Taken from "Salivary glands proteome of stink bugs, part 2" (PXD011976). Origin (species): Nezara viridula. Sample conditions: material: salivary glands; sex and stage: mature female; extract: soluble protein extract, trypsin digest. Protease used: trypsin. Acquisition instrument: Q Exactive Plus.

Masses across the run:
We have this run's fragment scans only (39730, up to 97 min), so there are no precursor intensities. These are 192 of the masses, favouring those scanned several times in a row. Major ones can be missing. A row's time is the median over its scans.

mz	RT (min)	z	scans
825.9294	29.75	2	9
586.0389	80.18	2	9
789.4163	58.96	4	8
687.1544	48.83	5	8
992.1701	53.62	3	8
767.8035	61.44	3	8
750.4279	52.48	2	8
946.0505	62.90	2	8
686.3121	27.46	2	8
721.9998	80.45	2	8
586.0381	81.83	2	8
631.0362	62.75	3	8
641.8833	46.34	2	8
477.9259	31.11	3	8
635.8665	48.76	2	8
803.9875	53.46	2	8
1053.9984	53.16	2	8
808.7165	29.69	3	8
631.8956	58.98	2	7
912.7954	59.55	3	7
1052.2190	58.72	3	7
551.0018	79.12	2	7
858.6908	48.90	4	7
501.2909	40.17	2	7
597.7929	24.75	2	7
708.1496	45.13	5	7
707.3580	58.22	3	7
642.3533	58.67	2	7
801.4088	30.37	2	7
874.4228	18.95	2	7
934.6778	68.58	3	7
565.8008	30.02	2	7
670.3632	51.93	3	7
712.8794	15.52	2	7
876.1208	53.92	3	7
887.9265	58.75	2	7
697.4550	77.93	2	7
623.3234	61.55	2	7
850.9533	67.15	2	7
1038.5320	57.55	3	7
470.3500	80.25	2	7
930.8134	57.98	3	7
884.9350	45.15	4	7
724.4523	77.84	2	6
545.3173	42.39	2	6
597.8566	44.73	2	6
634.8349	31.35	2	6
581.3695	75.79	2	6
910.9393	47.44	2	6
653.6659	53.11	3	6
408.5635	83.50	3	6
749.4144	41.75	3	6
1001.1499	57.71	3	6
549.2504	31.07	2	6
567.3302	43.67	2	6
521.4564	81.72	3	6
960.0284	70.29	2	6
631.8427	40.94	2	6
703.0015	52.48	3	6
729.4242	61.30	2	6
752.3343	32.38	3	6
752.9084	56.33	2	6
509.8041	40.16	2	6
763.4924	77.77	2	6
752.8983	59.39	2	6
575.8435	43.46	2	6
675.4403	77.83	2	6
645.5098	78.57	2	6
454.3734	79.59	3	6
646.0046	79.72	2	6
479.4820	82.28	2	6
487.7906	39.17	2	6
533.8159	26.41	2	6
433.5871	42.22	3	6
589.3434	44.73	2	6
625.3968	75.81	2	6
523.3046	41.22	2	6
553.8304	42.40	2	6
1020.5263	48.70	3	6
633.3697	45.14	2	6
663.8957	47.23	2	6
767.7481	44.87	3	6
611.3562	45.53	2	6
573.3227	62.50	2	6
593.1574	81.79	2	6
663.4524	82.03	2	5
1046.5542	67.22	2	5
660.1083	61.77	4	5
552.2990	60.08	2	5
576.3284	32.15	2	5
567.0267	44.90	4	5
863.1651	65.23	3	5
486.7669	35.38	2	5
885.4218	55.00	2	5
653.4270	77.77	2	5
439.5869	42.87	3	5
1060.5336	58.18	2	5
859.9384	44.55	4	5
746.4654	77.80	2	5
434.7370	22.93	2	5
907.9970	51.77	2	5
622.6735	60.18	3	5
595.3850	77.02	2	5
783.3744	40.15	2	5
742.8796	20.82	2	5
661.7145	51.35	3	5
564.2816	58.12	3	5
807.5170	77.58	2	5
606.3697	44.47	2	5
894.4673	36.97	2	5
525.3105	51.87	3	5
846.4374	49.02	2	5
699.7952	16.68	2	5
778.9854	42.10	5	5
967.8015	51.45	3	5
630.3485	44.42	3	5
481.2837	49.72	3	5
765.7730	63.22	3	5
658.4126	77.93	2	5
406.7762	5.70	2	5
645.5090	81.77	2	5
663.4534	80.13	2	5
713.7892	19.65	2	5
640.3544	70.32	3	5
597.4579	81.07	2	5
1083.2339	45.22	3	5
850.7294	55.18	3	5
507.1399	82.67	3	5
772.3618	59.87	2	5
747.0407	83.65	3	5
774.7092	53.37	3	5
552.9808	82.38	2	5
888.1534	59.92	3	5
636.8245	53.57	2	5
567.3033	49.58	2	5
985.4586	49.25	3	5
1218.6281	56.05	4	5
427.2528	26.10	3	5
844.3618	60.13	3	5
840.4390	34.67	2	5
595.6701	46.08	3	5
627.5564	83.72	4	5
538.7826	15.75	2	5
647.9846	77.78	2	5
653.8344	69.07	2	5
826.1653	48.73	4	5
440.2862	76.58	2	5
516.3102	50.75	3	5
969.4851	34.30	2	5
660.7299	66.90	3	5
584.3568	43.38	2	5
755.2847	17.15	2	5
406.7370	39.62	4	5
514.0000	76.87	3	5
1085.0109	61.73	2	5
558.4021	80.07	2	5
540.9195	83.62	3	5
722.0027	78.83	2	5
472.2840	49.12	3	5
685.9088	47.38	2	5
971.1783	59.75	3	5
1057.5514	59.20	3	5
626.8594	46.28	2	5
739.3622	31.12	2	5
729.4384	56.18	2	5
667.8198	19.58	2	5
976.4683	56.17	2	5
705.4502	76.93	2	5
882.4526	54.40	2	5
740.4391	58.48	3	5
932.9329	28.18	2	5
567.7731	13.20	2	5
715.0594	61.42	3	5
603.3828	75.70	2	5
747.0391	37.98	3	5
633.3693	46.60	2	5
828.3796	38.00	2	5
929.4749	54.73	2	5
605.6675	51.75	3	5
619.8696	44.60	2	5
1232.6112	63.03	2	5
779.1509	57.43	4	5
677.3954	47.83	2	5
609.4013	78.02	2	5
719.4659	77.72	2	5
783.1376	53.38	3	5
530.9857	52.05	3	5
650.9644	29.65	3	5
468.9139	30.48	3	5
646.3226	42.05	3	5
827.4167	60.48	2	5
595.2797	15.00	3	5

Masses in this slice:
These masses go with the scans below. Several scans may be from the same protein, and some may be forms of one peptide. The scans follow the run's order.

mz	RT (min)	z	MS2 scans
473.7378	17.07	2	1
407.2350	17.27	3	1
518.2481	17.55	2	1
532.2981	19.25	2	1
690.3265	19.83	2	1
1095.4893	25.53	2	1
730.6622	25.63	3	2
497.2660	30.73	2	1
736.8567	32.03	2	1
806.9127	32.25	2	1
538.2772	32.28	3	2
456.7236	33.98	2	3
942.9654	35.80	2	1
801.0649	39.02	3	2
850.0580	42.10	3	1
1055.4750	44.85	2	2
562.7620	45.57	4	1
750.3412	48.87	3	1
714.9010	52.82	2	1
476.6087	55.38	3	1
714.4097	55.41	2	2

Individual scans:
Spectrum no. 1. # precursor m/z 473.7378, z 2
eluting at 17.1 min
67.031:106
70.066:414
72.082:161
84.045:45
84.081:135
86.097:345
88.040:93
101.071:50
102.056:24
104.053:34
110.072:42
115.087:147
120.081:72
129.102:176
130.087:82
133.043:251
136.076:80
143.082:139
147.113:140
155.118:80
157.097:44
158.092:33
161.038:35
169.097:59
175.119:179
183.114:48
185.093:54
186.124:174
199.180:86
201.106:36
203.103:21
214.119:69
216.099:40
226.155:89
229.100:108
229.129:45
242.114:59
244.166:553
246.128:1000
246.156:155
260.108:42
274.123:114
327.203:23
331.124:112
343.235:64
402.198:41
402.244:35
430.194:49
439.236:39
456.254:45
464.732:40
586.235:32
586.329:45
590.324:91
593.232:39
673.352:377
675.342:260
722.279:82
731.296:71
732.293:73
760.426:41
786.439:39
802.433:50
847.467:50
Possible peptides:
* C(cam)LSQDVPK (prob. 99%)
Fragment ions: 246.128: a2 | 244.166: y2 | 70.066: immonium P | 673.352: y6 | 86.097: immonium L/I | 133.043: a1 | 129.102: y1-H2O | 72.082: immonium V | 147.113: y1 | 84.081: immonium K-NH3 | 274.123: b2 | 331.124: SQD internal | 88.040: immonium D | 226.155: y2-H2O | 130.087: y1-NH3 | 343.235: y3 | 101.071: immonium Q | 430.194: SQDV internal | 84.045: immonium Q-NH3 | 586.329: y5 | 464.732: precursor-H2O(2+) | 216.099: SQ internal | 786.439: y7 | 586.235: b5-H2O

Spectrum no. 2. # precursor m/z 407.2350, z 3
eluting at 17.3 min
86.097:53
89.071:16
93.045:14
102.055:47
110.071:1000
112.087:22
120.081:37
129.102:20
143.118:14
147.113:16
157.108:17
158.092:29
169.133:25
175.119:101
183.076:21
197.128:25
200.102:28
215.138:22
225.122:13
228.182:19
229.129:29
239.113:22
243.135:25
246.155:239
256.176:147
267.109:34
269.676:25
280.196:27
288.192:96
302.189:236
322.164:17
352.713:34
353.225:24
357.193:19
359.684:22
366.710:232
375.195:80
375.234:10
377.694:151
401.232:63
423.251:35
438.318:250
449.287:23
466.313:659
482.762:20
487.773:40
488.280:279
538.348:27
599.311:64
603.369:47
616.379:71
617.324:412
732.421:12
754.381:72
Possible peptides:
* RVPLHELEAR (prob. 99%)
Fragment ions: 110.071: immonium H | 466.313: b4 | 617.324: y5 | 488.280: y4 | 438.318: a4 | 246.155: y2 | 302.189: b5(2+) | 366.710: b6(2+) | 377.694: y6(2+) | 256.176: b2 | 175.119: y1 | 375.195: y3 | 754.381: y6 | 599.311: y5-H2O | 401.232: precursor-H2O(3+) | 86.097: immonium L/I | 603.369: b5 | 102.055: immonium E | 487.773: b8(2+) | 423.251: b7(2+) | 267.109: HE internal | 229.129: y2-NH3 | 158.092: y1-NH3 | 243.135: EL internal | 197.128: VP internal | 169.133: VP-CO internal | 353.225: b3 | 449.287: b4-NH3 | 215.138: EL-CO internal | 239.113: HE-CO internal | 112.087: immonium R-NH3 | 482.762: y8(2+) | 228.182: a2 | 157.108: y1-H2O | 225.122: EL-H2O internal

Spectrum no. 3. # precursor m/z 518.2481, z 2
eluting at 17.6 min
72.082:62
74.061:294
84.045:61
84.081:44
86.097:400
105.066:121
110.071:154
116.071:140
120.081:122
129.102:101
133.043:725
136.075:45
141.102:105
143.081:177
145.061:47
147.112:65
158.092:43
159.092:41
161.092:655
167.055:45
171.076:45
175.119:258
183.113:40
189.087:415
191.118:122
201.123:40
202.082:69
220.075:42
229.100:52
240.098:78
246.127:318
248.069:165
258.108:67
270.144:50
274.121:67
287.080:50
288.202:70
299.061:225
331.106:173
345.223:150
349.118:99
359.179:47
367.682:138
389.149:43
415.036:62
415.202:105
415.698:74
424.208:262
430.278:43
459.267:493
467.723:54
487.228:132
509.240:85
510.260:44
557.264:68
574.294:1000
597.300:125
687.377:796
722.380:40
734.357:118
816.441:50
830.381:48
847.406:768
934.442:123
Possible peptides:
* TSC(cam)LDNGLR (prob. 99%)
Fragment ions: 574.294: y5 | 687.377: y6 | 847.406: y7 | 133.043: immonium C(cam) | 161.092: a2 | 459.267: y4 | 189.087: b2 | 86.097: immonium L/I | 246.127: C(cam)L-CO internal | 74.061: a1 | 424.208: y7(2+) | 175.119: y1 | 331.106: b3-H2O | 248.069: SC(cam) internal | 345.223: y3 | 934.442: y8 | 415.202: y7-H2O(2+) | 349.118: b3 | 509.240: precursor-H2O(2+) | 415.698: y7-NH3(2+) | 288.202: y2 | 557.264: y5-NH3 | 274.121: C(cam)L internal | 467.723: y8(2+) | 830.381: y7-NH3 | 171.076: b2-H2O | 158.092: y1-NH3 | 389.149: C(cam)LD internal | 220.075: SC(cam)-CO internal

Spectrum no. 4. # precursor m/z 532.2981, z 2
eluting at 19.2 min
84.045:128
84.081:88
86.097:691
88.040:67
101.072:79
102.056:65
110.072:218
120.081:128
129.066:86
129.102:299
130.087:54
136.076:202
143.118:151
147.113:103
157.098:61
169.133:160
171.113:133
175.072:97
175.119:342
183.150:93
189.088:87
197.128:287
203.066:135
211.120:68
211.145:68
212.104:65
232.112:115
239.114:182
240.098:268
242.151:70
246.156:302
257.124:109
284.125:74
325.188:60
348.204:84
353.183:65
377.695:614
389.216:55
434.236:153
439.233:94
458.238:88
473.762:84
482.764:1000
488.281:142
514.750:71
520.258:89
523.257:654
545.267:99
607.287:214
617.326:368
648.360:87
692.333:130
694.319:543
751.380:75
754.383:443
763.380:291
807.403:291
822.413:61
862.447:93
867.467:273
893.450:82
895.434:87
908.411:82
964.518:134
Against scan 2, this peptide measures about 156.10 Da lighter. Shared peaks include scan 2's y1, y2, y4, y5, y6, y6(2+) and y8(2+). Moved by the same mass: that scan's b3 to 197.128 (b2 here).
Possible peptides:
* VPLHELEAR (prob. 99%)
Fragment ions: 482.764: y8(2+) | 86.097: immonium L/I | 377.695: y6(2+) | 754.383: y6 | 617.326: y5 | 175.119: y1 | 246.156: y2 | 197.128: b2 | 867.467: y7 | 110.072: immonium H | 169.133: a2 | 434.236: y7(2+) | 488.281: y4 | 964.518: y8 | 84.045: immonium E-H2O | 183.150: PL-CO internal | 348.204: PLH internal | 473.762: y8-H2O(2+) | 211.145: PL internal | 102.056: immonium E
Looks chimeric with: QQISSMVDR, 2+, precursor 532.26. Ions: 257.124: b2 | 389.216: y3 | 520.258: y4 | 607.287: y5 | 694.319: y6 | 807.403: y7

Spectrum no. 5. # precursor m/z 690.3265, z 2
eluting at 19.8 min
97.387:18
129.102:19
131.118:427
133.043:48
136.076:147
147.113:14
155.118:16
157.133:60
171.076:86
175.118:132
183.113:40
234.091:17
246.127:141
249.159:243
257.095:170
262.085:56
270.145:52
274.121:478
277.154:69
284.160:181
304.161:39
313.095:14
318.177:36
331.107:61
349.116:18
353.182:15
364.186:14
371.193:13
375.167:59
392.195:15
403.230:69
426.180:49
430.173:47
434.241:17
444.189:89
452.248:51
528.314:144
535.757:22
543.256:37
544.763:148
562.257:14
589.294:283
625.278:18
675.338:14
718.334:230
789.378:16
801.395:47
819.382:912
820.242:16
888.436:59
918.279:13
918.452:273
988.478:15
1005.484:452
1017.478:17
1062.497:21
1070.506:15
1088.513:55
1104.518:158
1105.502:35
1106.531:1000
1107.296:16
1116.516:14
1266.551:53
Possible peptides:
* LC(cam)TSVTEGEVER (prob. 99%)
Fragment ions: 1106.531: y10 | 819.382: y7 | 274.121: b2 | 1005.484: y9 | 589.294: y5 | 918.452: y8 | 718.334: y6 | 544.763: y10-H2O(2+) | 246.127: a2 | 175.118: y1 | 444.189: b4-H2O | 403.230: y3 | 331.107: C(cam)TS-H2O internal | 375.167: b3 | 262.085: C(cam)T internal | 1088.513: y10-H2O | 1266.551: y11 | 133.043: immonium C(cam) | 304.161: y2 | 543.256: b5-H2O | 349.116: C(cam)TS internal | 234.091: C(cam)T-CO internal

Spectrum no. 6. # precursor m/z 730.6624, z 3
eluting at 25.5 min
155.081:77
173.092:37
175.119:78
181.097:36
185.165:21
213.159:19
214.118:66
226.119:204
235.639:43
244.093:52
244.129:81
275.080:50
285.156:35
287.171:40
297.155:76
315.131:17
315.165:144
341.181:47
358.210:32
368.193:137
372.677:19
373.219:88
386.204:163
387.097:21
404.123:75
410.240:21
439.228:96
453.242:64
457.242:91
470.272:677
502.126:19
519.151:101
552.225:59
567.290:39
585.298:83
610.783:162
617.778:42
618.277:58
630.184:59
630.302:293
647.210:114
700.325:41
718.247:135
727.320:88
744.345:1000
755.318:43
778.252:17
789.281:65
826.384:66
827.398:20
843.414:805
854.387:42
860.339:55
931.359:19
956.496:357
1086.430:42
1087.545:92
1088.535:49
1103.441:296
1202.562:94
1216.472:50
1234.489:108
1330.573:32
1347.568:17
Possible peptides:
* ATAAAAQDC(cam)QDMLVNC(cam)PPTR (prob. 99%)
Fragment ions: 744.345: y6 | 843.414: y7 | 470.272: y4 | 956.496: y8 | 1103.441: b11 | 630.302: y5 | 226.119: b3-H2O | 386.204: b5 | 315.165: b4 | 368.193: b5-H2O | 1234.489: b12 | 519.151: DC(cam)QD internal | 439.228: b6-H2O | 1202.562: y10 | 1087.545: y9 | 457.242: b6 | 727.320: y6-NH3 | 373.219: y3 | 585.298: b7 | 244.129: b3 | 175.119: y1 | 155.081: b2-H2O | 297.155: b4-H2O | 404.123: QDC(cam) internal | 826.384: y7-NH3 | 214.118: VN internal | 453.242: y4-NH3 | 244.093: QD internal | 275.080: NC(cam) internal | 1216.472: b12-H2O | 235.639: y4(2+) | 700.325: b8 | 287.171: a4 | 567.290: b7-H2O | 173.092: b2 | 285.156: AAAA internal | 358.210: a5 | 185.165: LV-CO internal | 372.677: y6(2+) | 213.159: LV internal | 1347.568: b13 | 315.131: AQD internal

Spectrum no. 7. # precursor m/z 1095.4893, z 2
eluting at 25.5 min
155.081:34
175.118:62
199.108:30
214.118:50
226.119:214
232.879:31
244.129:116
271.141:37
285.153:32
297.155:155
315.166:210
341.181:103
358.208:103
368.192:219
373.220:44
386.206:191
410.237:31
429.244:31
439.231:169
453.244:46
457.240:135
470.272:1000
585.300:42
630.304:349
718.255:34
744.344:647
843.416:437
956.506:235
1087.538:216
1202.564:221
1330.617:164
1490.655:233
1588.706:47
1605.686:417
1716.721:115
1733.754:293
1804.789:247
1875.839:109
The same neutral mass as scan 6, in a different charge state and at about the same time. Shared peaks include scan 6's y3, y4, y5, y6, y7, y8, y9 and y10.
Possible peptides:
* ATAAAAQDC(cam)QDMLVNC(cam)PPTR (prob. 99%)
Fragment ions: 470.272: y4 | 744.344: y6 | 843.416: y7 | 1605.686: y13 | 630.304: y5 | 1733.754: y14 | 1804.789: y15 | 956.506: y8 | 1490.655: y12 | 1202.564: y10 | 368.192: b5-H2O | 1087.538: y9 | 226.119: b3-H2O | 315.166: b4 | 386.206: b5 | 439.231: b6-H2O | 1330.617: y11 | 297.155: b4-H2O | 457.240: b6 | 244.129: b3 | 1716.721: y14-NH3 | 1875.839: y16 | 358.208: a5 | 175.118: y1 | 214.118: VN internal | 453.244: y4-NH3 | 373.220: y3 | 585.300: b7 | 271.141: AAQ internal | 155.081: b2-H2O | 429.244: a6 | 199.108: PT internal

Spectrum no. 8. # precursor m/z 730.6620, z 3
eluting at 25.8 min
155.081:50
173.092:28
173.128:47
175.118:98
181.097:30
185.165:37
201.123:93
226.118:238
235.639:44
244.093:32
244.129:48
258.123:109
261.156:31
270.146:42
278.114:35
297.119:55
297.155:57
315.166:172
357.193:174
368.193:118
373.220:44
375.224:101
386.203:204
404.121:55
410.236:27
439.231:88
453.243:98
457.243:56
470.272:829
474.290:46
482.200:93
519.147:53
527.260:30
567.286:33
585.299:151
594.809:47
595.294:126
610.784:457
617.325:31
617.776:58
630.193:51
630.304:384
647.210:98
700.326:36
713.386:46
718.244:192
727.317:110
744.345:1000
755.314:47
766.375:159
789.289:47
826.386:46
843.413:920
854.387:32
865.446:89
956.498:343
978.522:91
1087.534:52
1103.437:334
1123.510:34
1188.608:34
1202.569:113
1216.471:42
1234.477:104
Same neutral mass as scan 7, at another charge and at about the same time. Shared peaks include that scan's y3, y4, y5, y6, y7, y8, y9 and y10.
Possible peptides:
* ATAAAAQDC(cam)QDMLVNC(cam)PPTR (prob. 99%)
Fragment ions: 744.345: y6 | 843.413: y7 | 470.272: y4 | 630.304: y5 | 956.498: y8 | 1103.437: b11 | 226.118: b3-H2O | 386.203: b5 | 315.166: b4 | 585.299: b7 | 368.193: b5-H2O | 1202.569: y10 | 727.317: y6-NH3 | 1234.477: b12 | 175.118: y1 | 453.243: y4-NH3 | 439.231: b6-H2O | 297.155: b4-H2O | 457.243: b6 | 404.121: QDC(cam) internal | 519.147: DC(cam)QD internal | 1087.534: y9 | 155.081: b2-H2O | 244.129: b3 | 826.386: y7-NH3 | 373.220: y3 | 235.639: y4(2+) | 1216.471: b12-H2O | 700.326: b8 | 567.286: b7-H2O | 244.093: QD internal | 173.092: b2

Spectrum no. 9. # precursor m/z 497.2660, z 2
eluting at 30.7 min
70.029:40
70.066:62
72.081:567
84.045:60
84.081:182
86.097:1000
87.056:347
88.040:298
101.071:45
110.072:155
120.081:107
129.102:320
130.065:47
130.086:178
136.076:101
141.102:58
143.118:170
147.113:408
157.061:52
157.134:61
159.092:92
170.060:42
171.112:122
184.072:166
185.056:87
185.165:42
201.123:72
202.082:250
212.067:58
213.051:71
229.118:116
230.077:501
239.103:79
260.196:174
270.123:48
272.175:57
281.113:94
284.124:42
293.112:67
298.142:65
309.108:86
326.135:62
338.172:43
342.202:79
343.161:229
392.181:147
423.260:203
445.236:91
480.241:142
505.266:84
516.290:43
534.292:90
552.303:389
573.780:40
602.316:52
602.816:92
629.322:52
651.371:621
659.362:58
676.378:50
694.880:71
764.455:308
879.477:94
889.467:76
Possible peptides:
* NDLVEYIK (prob. 99%)
Fragment ions: 86.097: immonium L/I | 651.371: y5 | 72.081: immonium V | 230.077: b2 | 147.113: y1 | 552.303: y4 | 87.056: a1 | 129.102: y1-H2O | 764.455: y6 | 88.040: immonium D | 202.082: a2 | 343.161: b3 | 423.260: y3 | 84.081: immonium K-NH3 | 130.086: y1-NH3 | 260.196: y2 | 392.181: VEY internal | 229.118: DL internal | 136.076: immonium Y | 879.477: y7 | 534.292: y4-H2O | 505.266: LVEY internal | 342.202: LVE internal | 201.123: DL-CO internal | 213.051: b2-NH3 | 293.112: EY internal | 326.135: b3-NH3 | 84.045: immonium E-H2O | 212.067: b2-H2O

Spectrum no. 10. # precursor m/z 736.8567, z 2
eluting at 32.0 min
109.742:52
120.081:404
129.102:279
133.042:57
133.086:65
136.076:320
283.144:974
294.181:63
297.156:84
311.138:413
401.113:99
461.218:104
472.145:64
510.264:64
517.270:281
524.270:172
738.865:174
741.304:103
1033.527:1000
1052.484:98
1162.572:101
Possible peptides:
* FYEPAQNVTEFK (prob. 90%)
Fragment ions: 1033.527: y9 | 283.144: a2 | 311.138: b2 | 120.081: immonium F | 136.076: immonium Y | 517.270: y9(2+) | 129.102: y1-H2O | 524.270: y4 | 1162.572: y10 | 297.156: PAQ internal | 510.264: PAQNV internal | 294.181: y2

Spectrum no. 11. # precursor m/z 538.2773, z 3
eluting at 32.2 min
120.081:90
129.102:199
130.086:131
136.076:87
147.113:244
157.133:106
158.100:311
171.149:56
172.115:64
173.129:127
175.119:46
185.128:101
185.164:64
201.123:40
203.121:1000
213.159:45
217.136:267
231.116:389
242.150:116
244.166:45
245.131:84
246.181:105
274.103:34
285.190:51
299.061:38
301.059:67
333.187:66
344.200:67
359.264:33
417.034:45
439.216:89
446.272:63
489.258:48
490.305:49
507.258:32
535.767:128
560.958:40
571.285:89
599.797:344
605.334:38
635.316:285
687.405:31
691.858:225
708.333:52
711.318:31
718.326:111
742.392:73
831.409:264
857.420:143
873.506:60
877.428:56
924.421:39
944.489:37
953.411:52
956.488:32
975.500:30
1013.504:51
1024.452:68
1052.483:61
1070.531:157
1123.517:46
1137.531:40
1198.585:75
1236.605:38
Possible peptides:
* MVLAGAGGVDHDMLVK (prob. 99%)
Fragment ions: 203.121: a2 | 231.116: b2 | 599.797: y12(2+) | 635.316: y13(2+) | 217.136: ML-CO internal | 147.113: y1 | 691.858: y14(2+) | 129.102: y1-H2O | 1070.531: y10 | 857.420: y7 | 130.086: y1-NH3 | 535.767: y10(2+) | 242.150: LAG internal | 157.133: LA-CO internal | 246.181: y2 | 185.128: LA internal | 571.285: y11(2+) | 245.131: ML internal | 1198.585: y12 | 742.392: y6 | 344.200: b3 | 185.164: VL-CO internal | 1013.504: y9 | 490.305: y4 | 1123.517: b12 | 213.159: VL internal | 605.334: y5 | 359.264: y3 | 956.488: y8 | 507.258: y9(2+)

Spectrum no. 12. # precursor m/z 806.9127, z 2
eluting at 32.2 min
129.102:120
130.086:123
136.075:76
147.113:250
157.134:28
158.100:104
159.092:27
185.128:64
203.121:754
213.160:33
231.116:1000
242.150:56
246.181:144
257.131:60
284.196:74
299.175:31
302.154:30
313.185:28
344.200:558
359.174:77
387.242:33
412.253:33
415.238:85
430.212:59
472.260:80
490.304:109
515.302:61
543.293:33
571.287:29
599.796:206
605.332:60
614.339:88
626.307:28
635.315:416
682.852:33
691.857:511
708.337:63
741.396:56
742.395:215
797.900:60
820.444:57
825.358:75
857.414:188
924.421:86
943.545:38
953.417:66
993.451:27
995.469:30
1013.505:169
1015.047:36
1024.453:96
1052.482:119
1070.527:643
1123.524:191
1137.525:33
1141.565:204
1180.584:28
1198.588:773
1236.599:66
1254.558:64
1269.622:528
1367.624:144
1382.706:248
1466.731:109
Same neutral mass as scan 11, at another charge and at about the same time. The peaks in common include that scan's y7, y9, y10, y11(2+), y12, y12(2+), y13(2+) and y14(2+).
Possible peptides:
* MVLAGAGGVDHDMLVK (prob. 99%)
Fragment ions: 231.116: b2 | 1198.588: y12 | 203.121: a2 | 1070.527: y10 | 344.200: b3 | 1269.622: y13 | 691.857: y14(2+) | 635.315: y13(2+) | 147.113: y1 | 1382.706: y14 | 742.395: y6 | 599.796: y12(2+) | 1141.565: y11 | 1123.524: b12 | 857.414: y7 | 1013.505: y9 | 246.181: y2 | 130.086: y1-NH3 | 129.102: y1-H2O | 490.304: y4 | 415.238: b4 | 472.260: b5 | 284.196: VLA internal | 1254.558: b13 | 185.128: LA internal | 515.302: a6 | 797.900: precursor-H2O(2+) | 605.332: y5 | 242.150: LAG internal | 741.396: y15(2+) | 543.293: b6 | 682.852: y14-H2O(2+) | 387.242: a4 | 213.160: VL internal | 571.287: y11(2+) | 626.307: y13-H2O(2+) | 157.134: LA-CO internal | 313.185: LAGA internal | 1180.584: y12-H2O

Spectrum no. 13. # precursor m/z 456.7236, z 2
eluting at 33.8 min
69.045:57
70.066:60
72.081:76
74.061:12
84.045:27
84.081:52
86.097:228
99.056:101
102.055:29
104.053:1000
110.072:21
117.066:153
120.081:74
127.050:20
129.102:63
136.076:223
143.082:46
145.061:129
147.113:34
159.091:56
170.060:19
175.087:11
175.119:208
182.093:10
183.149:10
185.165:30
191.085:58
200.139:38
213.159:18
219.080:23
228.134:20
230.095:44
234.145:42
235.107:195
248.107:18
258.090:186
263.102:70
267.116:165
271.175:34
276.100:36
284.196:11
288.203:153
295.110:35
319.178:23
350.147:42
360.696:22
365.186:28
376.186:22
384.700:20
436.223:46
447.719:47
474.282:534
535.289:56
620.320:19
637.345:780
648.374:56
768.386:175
Possible peptides:
* GSMYWLR (prob. 99%)
Fragment ions: 104.053: immonium M | 637.345: y4 | 474.282: y3 | 86.097: immonium L/I | 136.076: immonium Y | 175.119: y1 | 258.090: b3-H2O | 768.386: y5 | 267.116: MY-CO internal | 288.203: y2 | 117.066: a2 | 145.061: b2 | 191.085: SM-CO internal | 159.091: immonium W | 447.719: precursor-H2O(2+) | 350.147: YW internal | 276.100: b3 | 295.110: MY internal | 271.175: y2-NH3 | 319.178: y4(2+) | 219.080: SM internal | 376.186: y5-NH3(2+) | 384.700: y5(2+) | 127.050: b2-H2O | 620.320: y4-NH3 | 248.107: a3
Looks chimeric with: DFLVAMSK, 2+, precursor 455.74. Ions: 147.113: y1 | 234.145: y2 | 263.102: b2 | 365.186: y3 | 436.223: y4 | 535.289: y5 | 648.374: y6

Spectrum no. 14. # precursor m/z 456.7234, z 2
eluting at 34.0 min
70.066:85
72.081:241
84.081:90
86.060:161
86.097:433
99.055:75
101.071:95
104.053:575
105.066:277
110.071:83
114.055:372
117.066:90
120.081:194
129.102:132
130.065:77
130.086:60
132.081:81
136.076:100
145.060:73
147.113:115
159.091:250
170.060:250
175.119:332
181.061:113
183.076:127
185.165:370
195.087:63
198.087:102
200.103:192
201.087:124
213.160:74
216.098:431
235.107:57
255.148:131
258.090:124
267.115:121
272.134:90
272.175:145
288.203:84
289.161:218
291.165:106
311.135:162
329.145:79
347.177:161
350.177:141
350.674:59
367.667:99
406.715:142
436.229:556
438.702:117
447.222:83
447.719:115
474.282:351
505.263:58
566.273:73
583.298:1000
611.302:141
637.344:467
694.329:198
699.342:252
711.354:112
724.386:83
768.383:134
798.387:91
The same precursor as scan 13 and at about the same time. Recurring here: that scan's b2, y1, y2, y3, y4 and y5.
Possible peptides:
* GSMYWLR (prob. 98%)
Fragment ions: 104.053: immonium M | 637.344: y4 | 86.097: immonium L/I | 474.282: y3 | 175.119: y1 | 159.091: immonium W | 768.383: y5 | 258.090: b3-H2O | 447.719: precursor-H2O(2+) | 136.076: immonium Y | 117.066: a2 | 288.203: y2 | 145.060: b2

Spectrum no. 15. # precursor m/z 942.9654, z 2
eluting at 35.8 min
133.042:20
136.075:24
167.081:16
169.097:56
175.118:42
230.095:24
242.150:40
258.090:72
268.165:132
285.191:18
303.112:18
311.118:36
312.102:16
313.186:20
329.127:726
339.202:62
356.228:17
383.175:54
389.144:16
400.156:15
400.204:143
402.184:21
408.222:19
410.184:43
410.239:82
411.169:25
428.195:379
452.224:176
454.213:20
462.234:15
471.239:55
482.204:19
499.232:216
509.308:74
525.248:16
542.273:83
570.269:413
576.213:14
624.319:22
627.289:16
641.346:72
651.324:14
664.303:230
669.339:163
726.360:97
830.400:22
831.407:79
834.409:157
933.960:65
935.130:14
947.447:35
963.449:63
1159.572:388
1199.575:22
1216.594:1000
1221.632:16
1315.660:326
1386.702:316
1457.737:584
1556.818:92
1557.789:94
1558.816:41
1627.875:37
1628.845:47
Possible peptides:
* C(cam)PAVAAVGPVEGLPDYNR (prob. 99%)
Fragment ions: 1216.594: y11 | 329.127: b3 | 1457.737: y14 | 570.269: b6 | 1159.572: y10 | 428.195: b4 | 1315.660: y12 | 1386.702: y13 | 664.303: y5 | 499.232: b5 | 452.224: y3 | 669.339: b7 | 834.409: y7 | 400.204: a4 | 268.165: PAV internal | 726.360: b8 | 542.273: a6 | 410.239: PAVAA internal | 509.308: PAVAAV internal | 641.346: a7 | 258.090: b2 | 933.960: precursor-H2O(2+) | 963.449: y8 | 339.202: PAVA internal | 169.097: PA internal | 471.239: a5 | 410.184: b4-H2O | 175.118: y1 | 242.150: AVA internal | 311.118: b3-H2O | 136.075: immonium Y | 230.095: a2 | 1199.575: y11-NH3 | 313.186: AVAA internal | 133.042: a1 | 1221.632: b13 | 651.324: b7-H2O

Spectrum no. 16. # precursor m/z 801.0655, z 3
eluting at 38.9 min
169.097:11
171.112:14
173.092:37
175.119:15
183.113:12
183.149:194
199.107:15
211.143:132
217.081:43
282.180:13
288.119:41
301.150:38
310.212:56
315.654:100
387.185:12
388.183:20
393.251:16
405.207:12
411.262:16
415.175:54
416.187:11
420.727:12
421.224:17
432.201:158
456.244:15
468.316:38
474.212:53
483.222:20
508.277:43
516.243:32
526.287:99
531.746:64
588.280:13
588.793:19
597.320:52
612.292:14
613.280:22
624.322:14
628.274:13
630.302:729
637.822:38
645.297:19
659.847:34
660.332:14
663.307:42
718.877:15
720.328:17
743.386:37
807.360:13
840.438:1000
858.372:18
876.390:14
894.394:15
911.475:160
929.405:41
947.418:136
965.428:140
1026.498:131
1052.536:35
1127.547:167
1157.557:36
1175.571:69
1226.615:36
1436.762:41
Possible peptides:
* TAQSQFGSSAPLVTDAPIPTPC(cam)R (prob. 99%)
Fragment ions: 840.438: y7 | 630.302: y5 | 183.149: PL-CO internal | 1127.547: y10 | 911.475: y8 | 432.201: y3 | 965.428: b10 | 947.418: b10-H2O | 211.143: PL internal | 1026.498: y9 | 315.654: y5(2+) | 526.287: PLVTD internal | 1175.571: b12 | 310.212: PLV internal | 415.175: y3-NH3 | 597.320: PLVTDA internal | 217.081: TD internal | 663.307: b6 | 288.119: TDA internal | 1436.762: y13 | 301.150: b3 | 743.386: y6 | 173.092: b2 | 1157.557: b12-H2O | 1226.615: y11 | 516.243: b5 | 613.280: y5-NH3 | 388.183: b4 | 645.297: b6-H2O | 720.328: b7 | 411.262: PLVT internal | 175.119: y1 | 199.107: PT internal | 718.877: y13(2+) | 894.394: b9 | 456.244: y8(2+) | 171.112: PT-CO internal | 876.390: b9-H2O | 612.292: y5-H2O | 282.180: APL internal | 807.360: b8 | 387.185: VTDA internal | 420.727: y7(2+) | 169.097: AP internal

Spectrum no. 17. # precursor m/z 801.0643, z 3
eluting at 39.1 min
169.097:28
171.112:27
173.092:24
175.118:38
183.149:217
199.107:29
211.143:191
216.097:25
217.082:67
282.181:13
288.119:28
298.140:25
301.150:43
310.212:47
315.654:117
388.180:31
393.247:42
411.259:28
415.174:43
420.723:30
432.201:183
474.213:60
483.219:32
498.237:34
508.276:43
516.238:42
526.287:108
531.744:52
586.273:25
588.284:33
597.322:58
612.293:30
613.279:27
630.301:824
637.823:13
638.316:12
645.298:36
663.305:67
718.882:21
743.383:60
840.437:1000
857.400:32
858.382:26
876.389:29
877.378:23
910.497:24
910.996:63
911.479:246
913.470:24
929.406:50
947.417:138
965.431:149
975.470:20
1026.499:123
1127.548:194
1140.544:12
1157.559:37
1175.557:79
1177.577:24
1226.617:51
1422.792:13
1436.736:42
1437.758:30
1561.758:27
Same precursor as scan 16 and at about the same time. Shared peaks include that scan's y6, y7, y7(2+), y8, y9, y10, y11 and y13(2+).
Possible peptides:
* TAQSQFGSSAPLVTDAPIPTPC(cam)R (prob. 99%)
Fragment ions: 840.437: y7 | 630.301: y5 | 911.479: y8 | 183.149: PL-CO internal | 1127.548: y10 | 211.143: PL internal | 432.201: y3 | 965.431: b10 | 947.417: b10-H2O | 1026.499: y9 | 315.654: y5(2+) | 526.287: PLVTD internal | 1175.557: b12 | 217.082: TD internal | 663.305: b6 | 743.383: y6 | 597.322: PLVTDA internal | 1226.617: y11 | 310.212: PLV internal | 415.174: y3-NH3 | 301.150: b3 | 516.238: b5 | 175.118: y1 | 1157.559: b12-H2O | 645.298: b6-H2O | 388.180: b4 | 612.293: y5-H2O | 420.723: y7(2+) | 199.107: PT internal | 876.389: b9-H2O | 169.097: AP internal | 288.119: TDA internal | 411.259: PLVT internal | 613.279: y5-NH3 | 1561.758: b16 | 171.112: PT-CO internal | 216.097: QS internal | 173.092: b2 | 718.882: y13(2+) | 282.181: APL internal

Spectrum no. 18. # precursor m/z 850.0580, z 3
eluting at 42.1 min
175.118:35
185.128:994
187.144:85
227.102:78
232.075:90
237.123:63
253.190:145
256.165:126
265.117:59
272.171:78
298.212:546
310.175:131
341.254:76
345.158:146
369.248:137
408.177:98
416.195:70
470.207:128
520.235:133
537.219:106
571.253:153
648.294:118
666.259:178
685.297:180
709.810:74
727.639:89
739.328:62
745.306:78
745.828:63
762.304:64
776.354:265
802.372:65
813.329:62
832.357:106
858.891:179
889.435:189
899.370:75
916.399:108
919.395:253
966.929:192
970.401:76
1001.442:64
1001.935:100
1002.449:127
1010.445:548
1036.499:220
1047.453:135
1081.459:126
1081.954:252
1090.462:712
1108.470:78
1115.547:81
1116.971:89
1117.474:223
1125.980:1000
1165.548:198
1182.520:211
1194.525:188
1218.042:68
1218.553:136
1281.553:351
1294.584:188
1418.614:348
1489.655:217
Possible peptides:
* LAIAC(cam)STDNLAHSFQSFNTC(cam)YK (prob. 99%)
Fragment ions: 1125.980: y19(2+) | 185.128: b2 | 1090.462: y18(2+) | 1010.445: y17(2+) | 298.212: b3 | 1281.553: y10 | 1418.614: y11 | 919.395: y7 | 1081.954: y18-NH3(2+) | 1117.474: y19-NH3(2+) | 1489.655: y12 | 1182.520: y20(2+) | 966.929: y16(2+) | 1194.525: y9 | 685.297: y5 | 571.253: y4 | 345.158: IAC(cam) internal | 369.248: b4 | 1218.553: y21(2+) isotope | 1047.453: y8 | 310.175: y2 | 470.207: y3 | 256.165: AIA internal | 1081.459: y18-H2O(2+) | 916.399: y15(2+) | 832.357: y6 | 1001.935: y17-NH3(2+) | 408.177: y6-NH3(2+) | 232.075: AC(cam) internal | 1116.971: y19-H2O(2+) | 341.254: a4 | 709.810: y11(2+) | 416.195: AIAC(cam) internal | 1218.042: y21(2+) | 1001.442: y17-H2O(2+)

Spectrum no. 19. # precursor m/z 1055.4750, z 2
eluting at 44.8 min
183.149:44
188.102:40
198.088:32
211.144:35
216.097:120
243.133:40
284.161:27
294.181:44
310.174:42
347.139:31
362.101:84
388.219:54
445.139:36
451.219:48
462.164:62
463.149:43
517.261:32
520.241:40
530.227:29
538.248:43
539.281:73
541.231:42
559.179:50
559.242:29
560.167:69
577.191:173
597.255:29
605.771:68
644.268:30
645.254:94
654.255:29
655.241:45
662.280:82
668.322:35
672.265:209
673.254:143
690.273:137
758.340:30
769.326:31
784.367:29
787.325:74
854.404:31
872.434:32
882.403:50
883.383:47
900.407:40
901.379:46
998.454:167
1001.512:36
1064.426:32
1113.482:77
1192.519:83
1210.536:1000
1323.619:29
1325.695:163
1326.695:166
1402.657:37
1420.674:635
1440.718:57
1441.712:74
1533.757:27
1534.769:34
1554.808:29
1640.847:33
Possible peptides: not identified

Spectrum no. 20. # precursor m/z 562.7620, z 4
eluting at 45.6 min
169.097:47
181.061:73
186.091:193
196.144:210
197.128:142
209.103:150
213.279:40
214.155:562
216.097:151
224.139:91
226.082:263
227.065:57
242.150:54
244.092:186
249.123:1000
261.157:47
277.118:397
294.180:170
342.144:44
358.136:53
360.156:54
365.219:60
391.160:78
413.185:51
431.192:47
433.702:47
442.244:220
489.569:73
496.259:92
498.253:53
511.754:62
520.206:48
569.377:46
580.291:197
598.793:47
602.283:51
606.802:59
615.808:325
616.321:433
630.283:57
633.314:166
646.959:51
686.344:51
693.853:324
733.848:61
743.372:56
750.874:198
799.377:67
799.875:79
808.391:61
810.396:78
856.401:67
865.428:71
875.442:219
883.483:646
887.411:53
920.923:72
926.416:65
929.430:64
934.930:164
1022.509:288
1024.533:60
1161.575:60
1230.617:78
Possible peptides:
* FENENNNGVAHFLEHMAFK (prob. 99%)
Fragment ions: 249.123: a2 | 277.118: b2 | 615.808: y10(2+) | 693.853: y12(2+) | 1022.509: y8 | 226.082: EN-H2O internal | 875.442: y7 | 750.874: y13(2+) | 580.291: y9(2+) | 244.092: EN internal | 294.180: y2 | 633.314: y5 | 216.097: EN-CO internal | 209.103: AH internal | 496.259: y4 | 799.875: y14-NH3(2+) isotope | 391.160: b3 | 1230.617: y10 | 920.923: y16-NH3(2+) | 856.401: y15-NH3(2+) | 799.377: y14-NH3(2+) | 929.430: y16(2+) | 511.754: y8(2+) | 365.219: y3 | 606.802: y10-H2O(2+) | 358.136: NEN internal | 520.206: b4 | 261.157: FL internal

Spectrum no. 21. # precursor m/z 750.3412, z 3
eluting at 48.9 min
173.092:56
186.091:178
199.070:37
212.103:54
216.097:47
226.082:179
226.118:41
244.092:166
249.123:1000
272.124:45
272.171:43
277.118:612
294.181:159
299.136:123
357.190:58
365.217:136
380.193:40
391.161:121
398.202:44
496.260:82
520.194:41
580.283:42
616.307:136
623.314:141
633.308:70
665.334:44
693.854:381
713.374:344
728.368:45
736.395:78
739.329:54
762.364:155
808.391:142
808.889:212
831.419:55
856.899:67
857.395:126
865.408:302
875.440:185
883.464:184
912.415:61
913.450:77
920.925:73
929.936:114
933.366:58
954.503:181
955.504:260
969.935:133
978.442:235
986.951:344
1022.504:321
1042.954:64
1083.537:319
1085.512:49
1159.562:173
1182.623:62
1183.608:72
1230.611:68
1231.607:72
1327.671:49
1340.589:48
Compared with scan 20, this peptide measures about 0.98 Da heavier. Shared peaks include scan 20's y3, y4, y5, y7, y8, y9(2+), y10 and y12(2+). Shifted by that mass, divided by the ion's charge: that scan's y16(2+) to 929.936.
Possible peptides:
* FENENNN(deam)GVAHFLEHMAFK (prob. 90%)
* FENENN(deam)NGVAHFLEHMAFK (prob. 5%)
The doubt is over which residue is modified.
Fragment ions (first sequence): 249.123: a2 | 277.118: b2 | 693.854: y12(2+) | 986.951: y17(2+) | 1022.504: y8 | 865.408: y15(2+) | 978.442: y17-NH3(2+) | 808.889: y14(2+) isotope | 875.440: y7 | 226.082: EN-H2O internal | 1159.562: y9 | 244.092: EN internal | 294.181: y2 | 762.364: y6 | 808.391: y14(2+) | 365.217: y3 | 857.395: y15-NH3(2+) isotope | 391.161: b3 | 929.936: y16(2+) | 496.260: y4 | 920.925: y16-H2O(2+) | 1231.607: y10 isotope | 633.308: y5 | 1230.611: y10 | 856.899: y15-NH3(2+) | 1042.954: b18-H2O(2+) | 216.097: EN-CO internal | 272.124: N(deam)GV internal | 665.334: y11(2+) | 580.283: y9(2+) | 520.194: b4 | 380.193: LEH internal

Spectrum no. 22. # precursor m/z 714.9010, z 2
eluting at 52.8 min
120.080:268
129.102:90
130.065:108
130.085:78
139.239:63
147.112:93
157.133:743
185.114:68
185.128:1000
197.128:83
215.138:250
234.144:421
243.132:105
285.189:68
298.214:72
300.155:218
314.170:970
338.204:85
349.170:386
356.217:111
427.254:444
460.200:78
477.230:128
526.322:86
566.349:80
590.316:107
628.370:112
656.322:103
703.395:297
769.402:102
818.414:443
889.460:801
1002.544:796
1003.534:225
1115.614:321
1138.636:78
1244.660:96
Possible peptides:
* ALEILADILQN(deam)SK (prob. 99%)
Fragment ions: 185.128: b2 | 314.170: b3 | 889.460: y8 | 1002.544: y9 | 157.133: a2 | 427.254: b4 | 818.414: y7 | 234.144: y2 | 349.170: y3 | 1115.614: y10 | 703.395: y6 | 215.138: LE-CO internal | 300.155: LAD internal | 477.230: y4 | 356.217: LEI internal | 590.316: y5 | 243.132: LE internal | 1244.660: y11 | 147.112: y1 | 129.102: y1-H2O | 338.204: LEI-H2O internal | 460.200: y4-NH3 | 130.085: y1-NH3 | 298.214: ILA internal

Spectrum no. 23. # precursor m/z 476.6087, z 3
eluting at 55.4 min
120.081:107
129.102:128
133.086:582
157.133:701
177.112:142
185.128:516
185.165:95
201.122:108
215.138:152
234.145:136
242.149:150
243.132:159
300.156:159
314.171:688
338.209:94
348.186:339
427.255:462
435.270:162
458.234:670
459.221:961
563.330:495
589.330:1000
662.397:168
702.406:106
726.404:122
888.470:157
Against scan 22, this peptide measures about 0.98 Da lighter. Recurring here: scan 22's b2, b3, b4 and y2. Moved by the same mass: that scan's y3 to 348.186, y5 to 589.330, y8 to 888.470.
Possible peptides:
* ALEILADILQNSK (prob. 99%)
Fragment ions: 589.330: y5 | 459.221: y4-NH3 | 157.133: a2 | 314.171: b3 | 458.234: y4-H2O | 185.128: b2 | 427.255: b4 | 348.186: y3 | 243.132: LE internal | 300.156: LAD internal | 888.470: y8 | 215.138: LE-CO internal | 242.149: LQ internal | 234.145: y2 | 129.102: y1-H2O | 726.404: b7

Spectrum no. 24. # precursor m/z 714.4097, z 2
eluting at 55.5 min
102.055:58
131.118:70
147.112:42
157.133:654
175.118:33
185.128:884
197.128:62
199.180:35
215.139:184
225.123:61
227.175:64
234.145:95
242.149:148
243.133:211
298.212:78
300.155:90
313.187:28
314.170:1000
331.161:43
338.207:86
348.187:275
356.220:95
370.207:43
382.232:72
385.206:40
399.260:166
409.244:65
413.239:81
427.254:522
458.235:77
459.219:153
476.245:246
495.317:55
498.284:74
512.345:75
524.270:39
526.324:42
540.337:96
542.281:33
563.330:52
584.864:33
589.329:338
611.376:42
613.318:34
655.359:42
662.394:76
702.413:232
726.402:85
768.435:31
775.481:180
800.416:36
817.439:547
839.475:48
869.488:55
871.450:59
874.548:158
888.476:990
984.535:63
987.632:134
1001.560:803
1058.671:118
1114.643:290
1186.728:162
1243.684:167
Same neutral mass as scan 23, in a different charge state and at about the same time. Recurring here: scan 23's b2, b3, b4, b7, y2, y3, y5 and y8.
Possible peptides:
* ALEILADILQNSK (prob. 99%)
Fragment ions: 314.170: b3 | 888.476: y8 | 185.128: b2 | 1001.560: y9 | 157.133: a2 | 817.439: y7 | 427.254: b4 | 589.329: y5 | 1114.643: y10 | 348.187: y3 | 476.245: y4 | 702.413: y6 | 243.133: LE internal | 215.139: LE-CO internal | 1243.684: y11 | 399.260: a4 | 459.219: y4-NH3 | 242.149: LQ internal | 540.337: b5 | 234.145: y2 | 356.220: LEI internal | 300.155: LAD internal | 338.207: LEI-H2O internal | 726.402: b7 | 413.239: ILAD internal | 298.212: ILA internal | 458.235: y4-H2O | 512.345: a5 | 409.244: b4-H2O | 227.175: IL internal | 984.535: y9-NH3 | 225.123: LE-H2O internal | 871.450: y8-NH3 | 102.055: immonium E | 331.161: y3-NH3 | 611.376: b6 | 147.112: y1 | 800.416: y7-NH3 | 199.180: IL-CO internal

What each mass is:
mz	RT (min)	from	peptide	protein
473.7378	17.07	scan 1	C(cam)LSQDVPK	Mitochondrial-processing peptidase subunit beta (A0A9P0E3Q9)
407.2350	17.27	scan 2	RVPLHELEAR	Mitochondrial-processing peptidase subunit beta (A0A9P0E3Q9)
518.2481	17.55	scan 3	TSC(cam)LDNGLR	Mitochondrial-processing peptidase subunit beta (A0A9P0E3Q9)
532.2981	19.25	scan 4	VPLHELEAR	Mitochondrial-processing peptidase subunit beta (A0A9P0E3Q9)
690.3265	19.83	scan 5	LC(cam)TSVTEGEVER	Mitochondrial-processing peptidase subunit beta (A0A9P0E3Q9)
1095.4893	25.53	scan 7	ATAAAAQDC(cam)QDMLVNC(cam)PPTR	Mitochondrial-processing peptidase subunit beta (A0A9P0E3Q9)
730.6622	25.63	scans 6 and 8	ATAAAAQDC(cam)QDMLVNC(cam)PPTR	Mitochondrial-processing peptidase subunit beta (A0A9P0E3Q9)
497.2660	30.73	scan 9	NDLVEYIK	Mitochondrial-processing peptidase subunit beta (A0A9P0E3Q9)
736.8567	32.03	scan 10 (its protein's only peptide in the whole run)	FYEPAQNVTEFK	U3 small nucleolar RNA-associated protein 14 homolog A (A0A9P0HS70) (rests on one peptide)
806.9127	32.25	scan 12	MVLAGAGGVDHDMLVK	Mitochondrial-processing peptidase subunit beta (A0A9P0E3Q9)
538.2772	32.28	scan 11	MVLAGAGGVDHDMLVK	Mitochondrial-processing peptidase subunit beta (A0A9P0E3Q9)
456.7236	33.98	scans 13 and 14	GSMYWLR	Mitochondrial-processing peptidase subunit beta (A0A9P0E3Q9)
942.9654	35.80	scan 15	C(cam)PAVAAVGPVEGLPDYNR	Mitochondrial-processing peptidase subunit beta (A0A9P0E3Q9)
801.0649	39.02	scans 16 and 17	TAQSQFGSSAPLVTDAPIPTPC(cam)R	Mitochondrial-processing peptidase subunit beta (A0A9P0E3Q9)
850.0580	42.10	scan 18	LAIAC(cam)STDNLAHSFQSFNTC(cam)YK	Mitochondrial-processing peptidase subunit beta (A0A9P0E3Q9)
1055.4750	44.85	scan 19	unlabelled	-
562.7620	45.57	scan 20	FENENNNGVAHFLEHMAFK	Mitochondrial-processing peptidase subunit beta (A0A9P0E3Q9)
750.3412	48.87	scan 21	FENENNN(deam)GVAHFLEHMAFK (site uncertain)	Mitochondrial-processing peptidase subunit beta (A0A9P0E3Q9)
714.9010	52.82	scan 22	ALEILADILQN(deam)SK	Mitochondrial-processing peptidase subunit beta (A0A9P0E3Q9)
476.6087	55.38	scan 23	ALEILADILQNSK	Mitochondrial-processing peptidase subunit beta (A0A9P0E3Q9)
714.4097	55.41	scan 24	ALEILADILQNSK	Mitochondrial-processing peptidase subunit beta (A0A9P0E3Q9)

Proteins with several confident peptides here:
- Scans 1, 2, 3, 4, 5, 6, 7, 8, 9, 11, 12, 13, 14, 15, 16, 17, 18, 20, 21, 22, 23 and 24: 14 peptides of Mitochondrial-processing peptidase subunit beta (NEZAVI_LOCUS2716, A0A9P0E3Q9). These scans cover residues 49-77, 100-118, 154-174, 233-240, 248-286, 345-366, 396-407, 440-449, 470-487 and 490-496 of its 497 residues.